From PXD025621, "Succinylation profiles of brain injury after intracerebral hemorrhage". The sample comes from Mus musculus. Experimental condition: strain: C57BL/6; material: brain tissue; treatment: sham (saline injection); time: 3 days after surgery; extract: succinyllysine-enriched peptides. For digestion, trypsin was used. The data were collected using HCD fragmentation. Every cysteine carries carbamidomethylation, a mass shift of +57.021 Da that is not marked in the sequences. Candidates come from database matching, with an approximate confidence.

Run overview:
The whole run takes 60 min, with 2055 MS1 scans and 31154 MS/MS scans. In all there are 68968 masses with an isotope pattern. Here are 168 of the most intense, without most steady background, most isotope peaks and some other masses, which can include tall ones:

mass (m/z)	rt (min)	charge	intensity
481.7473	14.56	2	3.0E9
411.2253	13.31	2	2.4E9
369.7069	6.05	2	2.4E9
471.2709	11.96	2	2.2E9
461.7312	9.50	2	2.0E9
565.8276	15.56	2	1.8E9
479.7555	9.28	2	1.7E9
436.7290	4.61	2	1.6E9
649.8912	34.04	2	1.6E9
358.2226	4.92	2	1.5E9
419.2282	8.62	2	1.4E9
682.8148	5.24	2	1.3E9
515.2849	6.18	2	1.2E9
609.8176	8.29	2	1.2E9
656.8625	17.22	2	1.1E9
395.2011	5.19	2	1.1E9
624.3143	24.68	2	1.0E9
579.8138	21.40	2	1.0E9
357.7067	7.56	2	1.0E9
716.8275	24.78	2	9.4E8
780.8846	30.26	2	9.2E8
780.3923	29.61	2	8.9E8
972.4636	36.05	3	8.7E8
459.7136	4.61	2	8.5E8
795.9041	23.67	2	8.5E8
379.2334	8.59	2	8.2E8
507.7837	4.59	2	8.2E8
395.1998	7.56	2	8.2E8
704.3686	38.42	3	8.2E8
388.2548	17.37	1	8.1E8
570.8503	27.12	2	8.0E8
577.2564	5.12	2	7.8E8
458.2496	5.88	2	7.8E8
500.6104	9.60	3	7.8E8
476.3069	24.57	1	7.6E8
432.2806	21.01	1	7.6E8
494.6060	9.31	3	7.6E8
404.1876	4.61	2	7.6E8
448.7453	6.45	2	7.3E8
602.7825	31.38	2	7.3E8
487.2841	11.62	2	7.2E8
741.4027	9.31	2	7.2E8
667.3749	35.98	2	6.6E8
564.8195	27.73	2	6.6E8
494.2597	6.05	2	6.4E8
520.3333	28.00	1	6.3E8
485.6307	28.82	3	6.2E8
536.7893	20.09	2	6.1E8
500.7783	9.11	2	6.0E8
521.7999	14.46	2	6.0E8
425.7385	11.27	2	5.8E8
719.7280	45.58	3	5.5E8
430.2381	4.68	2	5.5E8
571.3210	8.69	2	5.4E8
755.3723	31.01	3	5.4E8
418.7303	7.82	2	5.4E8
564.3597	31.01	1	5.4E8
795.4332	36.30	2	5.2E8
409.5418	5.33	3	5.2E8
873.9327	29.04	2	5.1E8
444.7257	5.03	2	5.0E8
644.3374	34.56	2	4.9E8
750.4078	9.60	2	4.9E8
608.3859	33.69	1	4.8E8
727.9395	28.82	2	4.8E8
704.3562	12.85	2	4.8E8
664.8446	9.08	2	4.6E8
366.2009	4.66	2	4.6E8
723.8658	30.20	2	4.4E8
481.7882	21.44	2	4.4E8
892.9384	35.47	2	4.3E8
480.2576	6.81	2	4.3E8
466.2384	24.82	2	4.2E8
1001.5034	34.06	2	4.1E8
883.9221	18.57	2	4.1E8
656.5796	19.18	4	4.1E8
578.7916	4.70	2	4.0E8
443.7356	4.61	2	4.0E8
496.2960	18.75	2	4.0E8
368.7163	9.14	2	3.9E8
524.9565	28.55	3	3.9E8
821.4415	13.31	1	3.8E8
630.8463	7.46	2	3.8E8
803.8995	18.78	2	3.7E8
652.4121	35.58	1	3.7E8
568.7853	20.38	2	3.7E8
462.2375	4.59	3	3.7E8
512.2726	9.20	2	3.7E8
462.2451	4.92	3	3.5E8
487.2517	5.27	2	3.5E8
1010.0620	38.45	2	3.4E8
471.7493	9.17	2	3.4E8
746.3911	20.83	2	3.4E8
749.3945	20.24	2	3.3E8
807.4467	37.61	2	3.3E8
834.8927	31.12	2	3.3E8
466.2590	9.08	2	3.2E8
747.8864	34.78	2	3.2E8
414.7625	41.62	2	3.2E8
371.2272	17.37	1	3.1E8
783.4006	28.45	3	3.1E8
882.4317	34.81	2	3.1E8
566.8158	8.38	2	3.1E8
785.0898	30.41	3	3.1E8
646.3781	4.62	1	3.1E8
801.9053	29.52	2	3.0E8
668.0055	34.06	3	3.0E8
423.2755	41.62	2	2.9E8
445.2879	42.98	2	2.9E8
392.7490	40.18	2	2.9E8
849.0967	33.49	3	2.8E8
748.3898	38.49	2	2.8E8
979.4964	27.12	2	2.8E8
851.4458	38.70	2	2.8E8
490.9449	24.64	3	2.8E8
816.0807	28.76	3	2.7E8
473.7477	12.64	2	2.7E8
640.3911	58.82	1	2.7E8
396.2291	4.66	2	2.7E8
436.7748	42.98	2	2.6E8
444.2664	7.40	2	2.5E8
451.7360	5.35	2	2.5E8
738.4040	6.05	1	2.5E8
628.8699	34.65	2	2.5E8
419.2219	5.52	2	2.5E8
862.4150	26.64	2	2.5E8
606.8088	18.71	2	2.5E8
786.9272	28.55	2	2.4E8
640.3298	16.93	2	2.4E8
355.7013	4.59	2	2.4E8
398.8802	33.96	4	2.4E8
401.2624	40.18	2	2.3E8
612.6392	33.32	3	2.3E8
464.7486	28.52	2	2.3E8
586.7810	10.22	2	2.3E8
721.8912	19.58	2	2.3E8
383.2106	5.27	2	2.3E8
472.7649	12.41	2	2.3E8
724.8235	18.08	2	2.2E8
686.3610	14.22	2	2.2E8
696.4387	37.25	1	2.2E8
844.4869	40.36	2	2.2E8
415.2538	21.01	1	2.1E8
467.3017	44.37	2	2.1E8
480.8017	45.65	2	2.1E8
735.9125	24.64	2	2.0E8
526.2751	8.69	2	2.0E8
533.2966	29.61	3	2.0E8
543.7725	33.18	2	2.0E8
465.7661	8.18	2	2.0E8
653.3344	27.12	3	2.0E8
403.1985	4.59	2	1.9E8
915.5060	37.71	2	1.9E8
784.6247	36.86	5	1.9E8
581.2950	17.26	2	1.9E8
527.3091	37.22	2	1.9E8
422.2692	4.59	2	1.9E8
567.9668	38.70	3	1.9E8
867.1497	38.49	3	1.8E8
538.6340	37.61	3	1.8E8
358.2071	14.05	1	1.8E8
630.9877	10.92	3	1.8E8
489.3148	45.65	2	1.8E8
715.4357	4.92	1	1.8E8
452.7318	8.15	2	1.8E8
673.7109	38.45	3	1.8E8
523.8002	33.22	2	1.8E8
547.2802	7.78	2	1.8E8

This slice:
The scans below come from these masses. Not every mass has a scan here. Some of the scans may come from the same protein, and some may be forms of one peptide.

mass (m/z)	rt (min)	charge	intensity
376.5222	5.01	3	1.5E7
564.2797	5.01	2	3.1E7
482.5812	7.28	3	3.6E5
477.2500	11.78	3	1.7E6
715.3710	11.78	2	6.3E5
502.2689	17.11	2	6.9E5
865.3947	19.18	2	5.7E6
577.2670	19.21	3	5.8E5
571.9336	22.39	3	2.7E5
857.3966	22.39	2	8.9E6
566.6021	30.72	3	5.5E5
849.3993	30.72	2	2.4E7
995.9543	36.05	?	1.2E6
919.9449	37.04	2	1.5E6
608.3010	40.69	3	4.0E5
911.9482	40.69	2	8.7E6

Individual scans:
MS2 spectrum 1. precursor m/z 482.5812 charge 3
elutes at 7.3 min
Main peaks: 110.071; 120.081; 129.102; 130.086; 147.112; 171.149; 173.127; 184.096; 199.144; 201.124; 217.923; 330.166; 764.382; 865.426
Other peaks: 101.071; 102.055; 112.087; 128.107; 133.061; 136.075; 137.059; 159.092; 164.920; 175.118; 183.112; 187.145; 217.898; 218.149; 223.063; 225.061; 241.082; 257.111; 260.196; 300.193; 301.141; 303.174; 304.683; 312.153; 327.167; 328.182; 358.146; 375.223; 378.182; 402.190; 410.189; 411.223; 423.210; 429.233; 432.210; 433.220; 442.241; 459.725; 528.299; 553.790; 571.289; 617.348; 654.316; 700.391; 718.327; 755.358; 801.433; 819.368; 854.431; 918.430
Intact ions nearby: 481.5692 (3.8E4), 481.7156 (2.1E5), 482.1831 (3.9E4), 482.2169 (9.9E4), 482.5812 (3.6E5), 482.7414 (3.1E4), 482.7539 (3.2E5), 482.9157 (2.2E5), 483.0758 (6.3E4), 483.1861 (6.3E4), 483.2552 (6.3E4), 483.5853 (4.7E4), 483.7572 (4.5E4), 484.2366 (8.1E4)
Top candidate: TK[Succinyl]VVVTM[Oxidation]EHSAK
Reliability: near certain, 99%
Other contenders: none
Explained peaks:
147.11,y1
218.15,y2
442.24,y4
571.29,y5
718.33,y6
819.37,y7
410.19,y7(2+)
918.43,y8
459.73,y8(2+)
330.17,b2
429.23,b3
528.30,b4
129.10,y1-18
130.09,y1-17
201.12,y2-17
854.43,y8-64
312.15,b2-18
411.22,b3-18
300.19,int VVT
102.06,E immonium
110.07,H immonium

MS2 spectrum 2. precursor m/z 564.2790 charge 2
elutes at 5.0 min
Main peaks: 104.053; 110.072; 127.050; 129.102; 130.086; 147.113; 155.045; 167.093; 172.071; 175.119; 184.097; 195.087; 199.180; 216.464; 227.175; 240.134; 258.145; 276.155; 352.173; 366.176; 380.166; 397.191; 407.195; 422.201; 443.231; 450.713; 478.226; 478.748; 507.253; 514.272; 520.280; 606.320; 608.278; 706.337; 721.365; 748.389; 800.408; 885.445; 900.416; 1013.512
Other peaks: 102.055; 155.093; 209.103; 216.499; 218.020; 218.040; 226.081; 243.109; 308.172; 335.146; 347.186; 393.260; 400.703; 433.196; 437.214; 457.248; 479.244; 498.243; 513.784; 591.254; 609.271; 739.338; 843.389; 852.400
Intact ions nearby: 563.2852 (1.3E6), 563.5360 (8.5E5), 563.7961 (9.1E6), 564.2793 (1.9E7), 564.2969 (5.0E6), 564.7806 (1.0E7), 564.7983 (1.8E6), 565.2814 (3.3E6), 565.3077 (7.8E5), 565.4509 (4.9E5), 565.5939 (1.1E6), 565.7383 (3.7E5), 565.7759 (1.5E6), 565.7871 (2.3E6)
Top candidate: GNAHK[Succinyl]IMEK
Reliability: near certain, 99%
Other contenders: none
Explained peaks:
147.11,y1
276.16,y2
407.20,y3
520.28,y4
748.39,y5
885.45,y6
443.23,y6(2+)
478.75,y7(2+)
172.07,b2
243.11,b3
380.17,b4
608.28,b5
721.37,b6
852.40,b7
129.10,y1-18
130.09,y1-17
258.15,y2-18
155.05,b2-17
226.08,b3-17
591.25,b5-17
352.17,a4
209.10,int AH
366.18,int HK[Succinyl]
437.21,int AHK[Succinyl]
102.06,E immonium
104.05,M immonium
110.07,H immonium

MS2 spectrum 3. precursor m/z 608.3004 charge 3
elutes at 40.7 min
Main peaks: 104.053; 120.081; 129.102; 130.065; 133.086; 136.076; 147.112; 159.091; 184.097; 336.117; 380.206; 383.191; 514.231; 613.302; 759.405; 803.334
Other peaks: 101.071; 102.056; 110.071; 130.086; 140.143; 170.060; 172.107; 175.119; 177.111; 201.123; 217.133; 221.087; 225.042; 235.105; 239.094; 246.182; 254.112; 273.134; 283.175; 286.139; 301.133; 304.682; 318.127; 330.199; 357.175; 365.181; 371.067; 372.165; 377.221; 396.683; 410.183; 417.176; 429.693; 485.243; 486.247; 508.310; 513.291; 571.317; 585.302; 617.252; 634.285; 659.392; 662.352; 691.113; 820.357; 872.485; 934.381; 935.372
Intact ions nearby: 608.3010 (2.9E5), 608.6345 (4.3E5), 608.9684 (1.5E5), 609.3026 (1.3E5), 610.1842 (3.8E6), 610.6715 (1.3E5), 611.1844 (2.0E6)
Top candidate: YGDLANWMIPGK[Succinyl]MVK
Reliability: near certain, 99%
Other contenders: none
Explained peaks:
147.11,y1
246.18,y2
377.22,y3
662.35,y5
759.41,y6
380.21,y6(2+)
872.49,y7
336.12,b3
634.29,b6
820.36,b7
129.10,y1-18
130.09,y1-17
617.25,b6-17
803.33,b7-17
934.38,b8-17
286.14,int GK[Succinyl]
318.13,int WM
357.18,int GDLA
372.17,int ANW
383.19,int PGK[Succinyl]
417.18,int GK[Succinyl]M
514.23,int PGK[Succinyl]M
613.30,int PGK[Succinyl]MV
104.05,M immonium
136.08,Y immonium
159.09,W immonium

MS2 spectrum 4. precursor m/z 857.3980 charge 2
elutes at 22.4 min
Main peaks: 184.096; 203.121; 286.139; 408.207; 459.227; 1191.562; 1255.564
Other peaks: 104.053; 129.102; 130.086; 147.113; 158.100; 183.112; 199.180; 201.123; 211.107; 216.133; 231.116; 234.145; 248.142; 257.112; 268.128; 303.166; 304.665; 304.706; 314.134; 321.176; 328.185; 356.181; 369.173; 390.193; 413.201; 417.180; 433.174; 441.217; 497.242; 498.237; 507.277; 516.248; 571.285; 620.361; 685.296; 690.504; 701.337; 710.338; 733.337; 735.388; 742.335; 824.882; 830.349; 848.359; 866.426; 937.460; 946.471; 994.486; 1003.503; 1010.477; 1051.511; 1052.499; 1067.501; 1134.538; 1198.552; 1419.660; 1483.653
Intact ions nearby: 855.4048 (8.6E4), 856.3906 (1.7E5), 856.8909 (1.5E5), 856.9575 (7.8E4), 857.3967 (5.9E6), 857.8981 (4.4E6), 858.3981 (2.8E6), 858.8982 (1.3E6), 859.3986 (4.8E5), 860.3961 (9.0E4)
Top candidate: MVK[Succinyl]GM[Oxidation]GGAMDLVSSSK
Reliability: near certain, 99%
Other contenders: none
Explained peaks:
147.11,y1
234.15,y2
321.18,y3
408.21,y4
507.28,y5
620.36,y6
735.39,y7
866.43,y8
937.46,y9
994.49,y10
1051.51,y11
1198.55,y12
1255.56,y13
742.34,y14(2+)
231.12,b2
459.23,b3
516.25,b4
848.36,b8
129.10,y1-18
130.09,y1-17
216.13,y2-18
303.17,y3-18
390.19,y4-18
1134.54,y12-64
1191.56,y13-64
710.34,y14-64(2+)
733.34,y14-18(2+)
441.22,b3-18
498.24,b4-18
830.35,b8-18
203.12,a2
286.14,int K[Succinyl]G
328.19,int VK[Succinyl]
433.17,int K[Succinyl]GM[Oxidation]
104.05,M immonium

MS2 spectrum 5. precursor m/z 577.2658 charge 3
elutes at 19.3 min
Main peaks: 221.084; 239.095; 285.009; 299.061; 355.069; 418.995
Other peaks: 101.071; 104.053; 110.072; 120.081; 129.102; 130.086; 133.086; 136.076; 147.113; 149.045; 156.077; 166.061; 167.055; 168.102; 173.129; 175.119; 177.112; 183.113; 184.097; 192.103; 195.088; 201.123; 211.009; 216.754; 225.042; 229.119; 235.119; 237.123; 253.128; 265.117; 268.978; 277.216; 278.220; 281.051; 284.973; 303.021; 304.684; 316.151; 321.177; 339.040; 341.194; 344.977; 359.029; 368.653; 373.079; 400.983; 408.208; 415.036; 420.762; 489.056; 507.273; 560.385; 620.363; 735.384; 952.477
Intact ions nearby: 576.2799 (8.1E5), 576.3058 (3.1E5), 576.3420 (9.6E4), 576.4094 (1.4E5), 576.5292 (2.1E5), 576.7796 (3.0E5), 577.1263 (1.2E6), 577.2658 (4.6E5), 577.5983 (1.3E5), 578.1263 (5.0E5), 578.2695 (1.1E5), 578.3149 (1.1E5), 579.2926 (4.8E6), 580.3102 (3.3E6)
Top candidate: M[Oxidation]VK[Succinyl]GM[Oxidation]GGAMDLVSSSK
Reliability: toss-up, 40%
Other contenders: MVK[Succinyl]GM[Oxidation]GGAM[Oxidation]DLVSSSK, long shot, 30%; M[Oxidation]VK[Succinyl]GMGGAM[Oxidation]DLVSSSK, long shot, 20%
These differ only in where the modification sits.
Explained peaks, assuming the first:
147.11,y1
321.18,y3
408.21,y4
507.27,y5
620.36,y6
735.38,y7
368.65,b6(2+)
129.10,y1-18
130.09,y1-17
183.11,b2-64
104.05,M immonium

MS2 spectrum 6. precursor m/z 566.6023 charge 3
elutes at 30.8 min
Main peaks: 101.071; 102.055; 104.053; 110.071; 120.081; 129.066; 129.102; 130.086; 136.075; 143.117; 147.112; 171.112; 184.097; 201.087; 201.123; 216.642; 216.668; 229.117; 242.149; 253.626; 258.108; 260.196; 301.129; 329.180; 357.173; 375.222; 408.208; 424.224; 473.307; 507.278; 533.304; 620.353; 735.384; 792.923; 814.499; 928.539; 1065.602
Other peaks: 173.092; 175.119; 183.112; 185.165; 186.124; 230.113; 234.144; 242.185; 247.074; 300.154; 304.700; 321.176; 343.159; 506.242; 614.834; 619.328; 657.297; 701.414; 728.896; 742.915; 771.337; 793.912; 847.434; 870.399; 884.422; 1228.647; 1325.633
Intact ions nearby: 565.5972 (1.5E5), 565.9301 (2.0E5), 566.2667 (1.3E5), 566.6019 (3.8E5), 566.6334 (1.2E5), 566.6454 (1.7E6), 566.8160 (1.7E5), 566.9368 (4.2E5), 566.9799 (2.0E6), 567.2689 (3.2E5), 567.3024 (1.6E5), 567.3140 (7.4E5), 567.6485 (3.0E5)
Relative to scan 4, the neutral mass is about 16.00 Da lighter. Shared peaks include that scan's y1, y2, y3, y4, y5, y6 and y7.
Top candidate: MVK[Succinyl]GMGGAMDLVSSSK
Reliability: very likely, 90%
Other contenders: none
Explained peaks:
147.11,y1
234.14,y2
321.18,y3
408.21,y4
507.28,y5
620.35,y6
735.38,y7
129.10,y1-18
130.09,y1-17
104.05,M immonium

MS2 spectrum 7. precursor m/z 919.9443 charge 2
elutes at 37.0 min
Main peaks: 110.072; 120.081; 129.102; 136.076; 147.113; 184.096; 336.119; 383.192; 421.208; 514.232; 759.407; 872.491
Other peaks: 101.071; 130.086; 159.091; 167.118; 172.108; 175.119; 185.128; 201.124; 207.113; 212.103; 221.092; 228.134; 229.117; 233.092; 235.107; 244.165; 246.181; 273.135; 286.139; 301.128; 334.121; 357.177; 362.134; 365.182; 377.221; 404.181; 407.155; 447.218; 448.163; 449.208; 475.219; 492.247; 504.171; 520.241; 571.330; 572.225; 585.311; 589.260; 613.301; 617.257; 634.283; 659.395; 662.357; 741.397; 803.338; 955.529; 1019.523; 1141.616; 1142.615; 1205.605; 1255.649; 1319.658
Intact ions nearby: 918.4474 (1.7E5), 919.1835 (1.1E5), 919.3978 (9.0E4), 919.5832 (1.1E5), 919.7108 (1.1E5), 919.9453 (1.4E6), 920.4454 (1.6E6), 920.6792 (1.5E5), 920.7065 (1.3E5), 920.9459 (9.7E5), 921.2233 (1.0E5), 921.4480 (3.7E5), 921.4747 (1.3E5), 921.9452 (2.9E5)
Against scan 3, the neutral mass is about 15.99 Da heavier. Shared peaks include scan 3's b3, b6, y1, y2, y3, y5, y6 and y7.
Top candidate: YGDLANWM[Oxidation]IPGK[Succinyl]MVK
Reliability: near certain, 99%
Other contenders: none
Explained peaks:
147.11,y1
246.18,y2
377.22,y3
662.36,y5
759.41,y6
872.49,y7
1019.52,y8
1205.61,y9
1319.66,y10
221.09,b2
336.12,b3
449.21,b4
520.24,b5
634.28,b6
129.10,y1-18
130.09,y1-17
955.53,y8-64
1255.65,y10-64
617.26,b6-17
803.34,b7-17
421.21,a4
492.25,a5
185.13,int LA
201.12,int DL-28
229.12,int DL
273.14,int NW-28
286.14,int GK[Succinyl]
301.13,int NW
334.12,int WM[Oxidation]
357.18,int GDLA
383.19,int PGK[Succinyl]
448.16,int NWM[Oxidation]
514.23,int PGK[Succinyl]M
613.30,int PGK[Succinyl]MV
136.08,Y immonium
159.09,W immonium

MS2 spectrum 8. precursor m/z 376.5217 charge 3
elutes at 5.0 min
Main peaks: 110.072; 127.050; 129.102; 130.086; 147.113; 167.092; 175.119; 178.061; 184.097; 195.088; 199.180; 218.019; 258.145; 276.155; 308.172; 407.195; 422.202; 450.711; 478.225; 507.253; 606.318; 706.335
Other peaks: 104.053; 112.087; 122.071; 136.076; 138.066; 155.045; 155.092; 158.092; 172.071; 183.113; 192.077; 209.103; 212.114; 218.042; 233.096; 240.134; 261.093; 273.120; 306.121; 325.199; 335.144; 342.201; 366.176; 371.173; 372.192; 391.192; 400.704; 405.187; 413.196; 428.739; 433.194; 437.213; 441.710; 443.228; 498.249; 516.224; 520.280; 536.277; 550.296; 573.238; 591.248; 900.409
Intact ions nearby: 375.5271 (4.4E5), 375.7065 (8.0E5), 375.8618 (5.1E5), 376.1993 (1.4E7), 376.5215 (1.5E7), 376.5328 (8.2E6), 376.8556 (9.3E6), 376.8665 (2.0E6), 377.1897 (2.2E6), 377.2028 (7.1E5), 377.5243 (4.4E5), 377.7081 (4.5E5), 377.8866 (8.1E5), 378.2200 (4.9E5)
The same neutral mass as scan 2, in a different charge state and at about the same time. Shared peaks include that scan's b2, y1, y2, y3, y4 and y6(2+).
Top candidate: GNAHK[Succinyl]IMEK
Reliability: near certain, 99%
Other contenders: none
Explained peaks:
147.11,y1
276.16,y2
407.20,y3
520.28,y4
443.23,y6(2+)
172.07,b2
129.10,y1-18
130.09,y1-17
258.15,y2-18
155.05,b2-17
591.25,b5-17
437.21,int AHK[Succinyl]
550.30,int AHK[Succinyl]I
104.05,M immonium
110.07,H immonium

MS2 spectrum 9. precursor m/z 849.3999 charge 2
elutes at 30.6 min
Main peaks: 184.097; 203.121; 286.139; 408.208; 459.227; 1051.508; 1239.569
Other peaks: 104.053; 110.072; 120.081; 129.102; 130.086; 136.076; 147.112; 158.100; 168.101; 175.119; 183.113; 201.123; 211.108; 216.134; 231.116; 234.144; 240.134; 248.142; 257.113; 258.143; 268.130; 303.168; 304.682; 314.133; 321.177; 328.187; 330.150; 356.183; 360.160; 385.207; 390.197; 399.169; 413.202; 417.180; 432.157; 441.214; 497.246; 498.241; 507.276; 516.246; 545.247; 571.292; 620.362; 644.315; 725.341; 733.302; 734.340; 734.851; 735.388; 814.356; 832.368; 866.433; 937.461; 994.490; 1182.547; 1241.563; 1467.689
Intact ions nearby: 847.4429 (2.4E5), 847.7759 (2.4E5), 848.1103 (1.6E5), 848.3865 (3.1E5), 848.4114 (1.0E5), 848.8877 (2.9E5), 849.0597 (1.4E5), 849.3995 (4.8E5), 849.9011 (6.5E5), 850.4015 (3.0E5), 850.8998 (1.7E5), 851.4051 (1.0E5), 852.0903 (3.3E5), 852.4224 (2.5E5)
Same neutral mass as scan 6, in a different charge state and at about the same time. Shared peaks include that scan's y1, y2, y3, y4, y5, y6 and y7.
Top candidate: MVK[Succinyl]GMGGAMDLVSSSK
Reliability: near certain, 99%
Other contenders: none
Explained peaks:
147.11,y1
234.14,y2
321.18,y3
408.21,y4
507.28,y5
620.36,y6
735.39,y7
866.43,y8
937.46,y9
994.49,y10
1051.51,y11
1182.55,y12
1239.57,y13
1467.69,y14
734.34,y14(2+)
231.12,b2
459.23,b3
516.25,b4
832.37,b8
129.10,y1-18
130.09,y1-17
216.13,y2-18
303.17,y3-18
390.20,y4-18
725.34,y14-18(2+)
441.21,b3-18
498.24,b4-18
814.36,b8-18
203.12,a2
258.14,int K[Succinyl]G-28
286.14,int K[Succinyl]G
328.19,int VK[Succinyl]
360.16,int MDL
385.21,int VK[Succinyl]G
417.18,int K[Succinyl]GM
104.05,M immonium

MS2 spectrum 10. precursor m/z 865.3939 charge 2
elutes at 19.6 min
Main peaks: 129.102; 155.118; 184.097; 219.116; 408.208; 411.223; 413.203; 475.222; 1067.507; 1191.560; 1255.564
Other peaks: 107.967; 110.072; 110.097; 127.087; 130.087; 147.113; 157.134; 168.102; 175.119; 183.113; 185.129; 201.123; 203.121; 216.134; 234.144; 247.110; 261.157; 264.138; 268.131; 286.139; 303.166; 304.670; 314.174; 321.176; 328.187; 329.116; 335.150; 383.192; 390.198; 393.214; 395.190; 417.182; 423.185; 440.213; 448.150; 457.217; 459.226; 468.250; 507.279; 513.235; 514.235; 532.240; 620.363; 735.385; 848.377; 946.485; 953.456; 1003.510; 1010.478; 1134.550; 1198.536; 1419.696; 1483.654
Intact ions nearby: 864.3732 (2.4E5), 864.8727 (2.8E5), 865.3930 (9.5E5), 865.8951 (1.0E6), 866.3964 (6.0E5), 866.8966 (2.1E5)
Against scan 4, the neutral mass is about 15.99 Da heavier. The peaks in common include that scan's y2, y3, y4, y5, y6, y7, y12 and y13. Shifted by that mass: scan 4's b2 to 247.11, b3 to 475.22, b4 to 532.24, y9 to 953.46, y10 to 1010.48.
Top candidate: M[Oxidation]VK[Succinyl]GMGGAM[Oxidation]DLVSSSK
Reliability: near certain, 99%
Other contenders: none
Explained peaks:
147.11,y1
234.14,y2
321.18,y3
408.21,y4
507.28,y5
620.36,y6
735.39,y7
953.46,y9
1010.48,y10
1067.51,y11
1198.54,y12
1255.56,y13
1483.65,y14
247.11,b2
475.22,b3
532.24,b4
848.38,b8
129.10,y1-18
130.09,y1-17
216.13,y2-18
303.17,y3-18
390.20,y4-18
946.49,y10-64
1003.51,y11-64
1134.55,y12-64
1191.56,y13-64
183.11,b2-64
411.22,b3-64
457.22,b3-18
514.24,b4-18
219.12,a2
286.14,int K[Succinyl]G
328.19,int VK[Succinyl]
417.18,int K[Succinyl]GM

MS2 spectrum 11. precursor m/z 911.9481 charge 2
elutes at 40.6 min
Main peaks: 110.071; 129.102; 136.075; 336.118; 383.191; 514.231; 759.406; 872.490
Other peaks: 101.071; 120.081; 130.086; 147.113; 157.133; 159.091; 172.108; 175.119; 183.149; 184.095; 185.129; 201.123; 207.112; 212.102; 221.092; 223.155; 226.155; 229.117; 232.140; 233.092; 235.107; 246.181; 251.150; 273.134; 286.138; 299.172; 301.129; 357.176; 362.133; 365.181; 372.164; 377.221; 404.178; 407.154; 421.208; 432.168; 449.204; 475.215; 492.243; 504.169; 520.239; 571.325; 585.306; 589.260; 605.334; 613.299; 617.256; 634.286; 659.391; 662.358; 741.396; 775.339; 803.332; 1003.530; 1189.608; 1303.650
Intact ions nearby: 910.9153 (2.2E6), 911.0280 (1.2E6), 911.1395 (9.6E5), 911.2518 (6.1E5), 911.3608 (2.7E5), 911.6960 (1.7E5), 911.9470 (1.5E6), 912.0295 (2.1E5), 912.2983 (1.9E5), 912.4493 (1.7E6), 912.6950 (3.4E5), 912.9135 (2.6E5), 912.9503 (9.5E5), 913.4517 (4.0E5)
The same neutral mass as scan 3, in a different charge state and at about the same time. The peaks in common include scan 3's b3, b6, y1, y2, y3, y5, y6 and y7.
Top candidate: YGDLANWMIPGK[Succinyl]MVK
Reliability: near certain, 99%
Other contenders: none
Explained peaks:
147.11,y1
246.18,y2
377.22,y3
605.33,y4
662.36,y5
759.41,y6
872.49,y7
1003.53,y8
1189.61,y9
1303.65,y10
221.09,b2
336.12,b3
449.20,b4
520.24,b5
634.29,b6
129.10,y1-18
130.09,y1-17
617.26,b6-17
803.33,b7-17
421.21,a4
492.24,a5
157.13,int LA-28
185.13,int LA
201.12,int DL-28
229.12,int DL
273.13,int NW-28
286.14,int GK[Succinyl]
299.17,int LAN
301.13,int NW
357.18,int GDLA
372.16,int ANW
383.19,int PGK[Succinyl]
432.17,int NWM
514.23,int PGK[Succinyl]M
613.30,int PGK[Succinyl]MV
136.08,Y immonium
159.09,W immonium

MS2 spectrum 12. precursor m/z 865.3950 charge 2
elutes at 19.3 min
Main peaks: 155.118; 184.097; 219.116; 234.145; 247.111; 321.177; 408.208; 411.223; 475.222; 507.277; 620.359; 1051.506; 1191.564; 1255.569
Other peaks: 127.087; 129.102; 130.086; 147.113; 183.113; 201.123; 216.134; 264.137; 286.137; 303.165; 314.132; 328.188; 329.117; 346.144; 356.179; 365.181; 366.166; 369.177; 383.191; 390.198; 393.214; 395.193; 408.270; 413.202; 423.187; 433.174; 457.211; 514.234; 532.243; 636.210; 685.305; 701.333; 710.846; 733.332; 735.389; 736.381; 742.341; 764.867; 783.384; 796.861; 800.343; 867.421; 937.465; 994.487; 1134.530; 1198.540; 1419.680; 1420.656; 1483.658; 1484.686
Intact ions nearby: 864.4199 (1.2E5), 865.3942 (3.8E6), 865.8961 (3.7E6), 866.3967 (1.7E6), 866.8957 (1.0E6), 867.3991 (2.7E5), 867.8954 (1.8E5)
Same precursor as scan 10 and at about the same time. A modification may sit on another residue here, which would move the fragments between the two sites. The peaks in common include that scan's y2, y3, y4, y5, y6, y7, y12 and y13.
Top candidate: M[Oxidation]VK[Succinyl]GM[Oxidation]GGAMDLVSSSK
Reliability: near certain, 99%
Other contenders: none
Explained peaks:
147.11,y1
234.15,y2
321.18,y3
408.21,y4
507.28,y5
620.36,y6
735.39,y7
937.47,y9
994.49,y10
1051.51,y11
1198.54,y12
1255.57,y13
742.34,y14(2+)
247.11,b2
475.22,b3
532.24,b4
129.10,y1-18
130.09,y1-17
216.13,y2-18
303.17,y3-18
390.20,y4-18
1191.56,y13-64
1419.68,y14-64
733.33,y14-18(2+)
183.11,b2-64
411.22,b3-64
457.21,b3-18
514.23,b4-18
219.12,a2
286.14,int K[Succinyl]G
328.19,int VK[Succinyl]
433.17,int K[Succinyl]GM[Oxidation]

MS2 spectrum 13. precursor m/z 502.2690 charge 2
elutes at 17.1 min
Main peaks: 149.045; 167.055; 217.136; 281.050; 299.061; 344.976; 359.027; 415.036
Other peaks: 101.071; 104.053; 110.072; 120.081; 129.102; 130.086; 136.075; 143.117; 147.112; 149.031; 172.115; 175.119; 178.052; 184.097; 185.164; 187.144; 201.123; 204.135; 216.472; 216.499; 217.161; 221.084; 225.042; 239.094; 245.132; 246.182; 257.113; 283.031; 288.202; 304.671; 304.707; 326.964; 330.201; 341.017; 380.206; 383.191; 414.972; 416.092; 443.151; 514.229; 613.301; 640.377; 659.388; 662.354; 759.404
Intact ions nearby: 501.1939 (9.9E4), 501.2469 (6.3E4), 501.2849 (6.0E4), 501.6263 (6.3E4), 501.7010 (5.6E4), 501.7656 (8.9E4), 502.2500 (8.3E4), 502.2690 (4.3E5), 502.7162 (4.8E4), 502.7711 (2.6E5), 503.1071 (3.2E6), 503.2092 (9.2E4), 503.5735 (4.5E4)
Top candidate: MIPGK[Succinyl]MVK
Reliability: toss-up, 40%
Other contenders: none
Explained peaks:
147.11,y1
246.18,y2
662.35,y5
759.40,y6
380.21,y6(2+)
245.13,b2
129.10,y1-18
130.09,y1-17
217.14,a2
104.05,M immonium

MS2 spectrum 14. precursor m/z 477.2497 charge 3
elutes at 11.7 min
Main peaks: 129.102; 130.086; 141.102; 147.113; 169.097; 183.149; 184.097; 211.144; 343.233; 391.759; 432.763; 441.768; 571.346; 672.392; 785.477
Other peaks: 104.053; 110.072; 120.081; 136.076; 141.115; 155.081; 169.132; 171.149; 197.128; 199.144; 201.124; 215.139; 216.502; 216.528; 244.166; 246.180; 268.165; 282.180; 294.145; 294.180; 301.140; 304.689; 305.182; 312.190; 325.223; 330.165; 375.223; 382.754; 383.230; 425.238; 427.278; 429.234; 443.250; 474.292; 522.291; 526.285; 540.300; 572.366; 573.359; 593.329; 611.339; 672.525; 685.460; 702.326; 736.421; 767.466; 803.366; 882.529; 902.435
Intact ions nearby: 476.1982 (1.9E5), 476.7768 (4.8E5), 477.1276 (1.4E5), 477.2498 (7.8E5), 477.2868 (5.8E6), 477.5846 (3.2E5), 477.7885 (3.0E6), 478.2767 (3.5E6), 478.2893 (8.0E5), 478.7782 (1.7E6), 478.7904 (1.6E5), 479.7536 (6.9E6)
Relative to scan 1, the neutral mass is about 15.99 Da lighter. Shared peaks include scan 1's b2, b3 and y1. Moved by the same mass: scan 1's y6 to 702.33, y7 to 803.37, y8 to 902.44.
Top candidate: TK[Succinyl]VVVTMEHSAK
Reliability: very likely, 90%
Other contenders: none
Explained peaks:
147.11,y1
305.18,y3
702.33,y6
803.37,y7
902.44,y8
330.17,b2
429.23,b3
129.10,y1-18
130.09,y1-17
201.12,y2-17
104.05,M immonium
110.07,H immonium

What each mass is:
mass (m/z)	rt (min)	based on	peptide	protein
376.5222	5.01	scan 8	GNAHK[Succinyl]IMEK	Oxct1
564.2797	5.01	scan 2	GNAHK[Succinyl]IMEK	Oxct1
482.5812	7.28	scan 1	TK[Succinyl]VVVTM[Oxidation]EHSAK	Oxct1
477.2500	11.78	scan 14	TK[Succinyl]VVVTMEHSAK	Oxct1
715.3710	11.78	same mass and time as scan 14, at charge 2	TK[Succinyl]VVVTMEHSAK	Oxct1
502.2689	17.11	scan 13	MIPGK[Succinyl]MVK (only a guess)	Oxct1, if the peptide is right
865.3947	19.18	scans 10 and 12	M[Oxidation]VK[Succinyl]GMGGAM[Oxidation]DLVSSSK	Oxct1
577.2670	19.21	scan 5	M[Oxidation]VK[Succinyl]GM[Oxidation]GGAMDLVSSSK (site uncertain)	Oxct1
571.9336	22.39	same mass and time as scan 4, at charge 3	MVK[Succinyl]GM[Oxidation]GGAMDLVSSSK	Oxct1
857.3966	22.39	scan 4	MVK[Succinyl]GM[Oxidation]GGAMDLVSSSK	Oxct1
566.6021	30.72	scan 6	MVK[Succinyl]GMGGAMDLVSSSK	Oxct1
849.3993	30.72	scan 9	MVK[Succinyl]GMGGAMDLVSSSK	Oxct1
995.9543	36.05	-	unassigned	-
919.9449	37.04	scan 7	YGDLANWM[Oxidation]IPGK[Succinyl]MVK	Oxct1
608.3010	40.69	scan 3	YGDLANWMIPGK[Succinyl]MVK	Oxct1
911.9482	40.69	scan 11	YGDLANWMIPGK[Succinyl]MVK	Oxct1

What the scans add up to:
- Scans 1, 2, 3, 4, 5, 6, 7, 8, 9, 10, 11, 12 and 14: 4 peptides of Succinyl-CoA:3-ketoacid coenzyme A transferase 1, mitochondrial (Oxct1, Q9D0K2). These scans cover residues 407-455 of its 520 residues. Scan 13 may belong here too.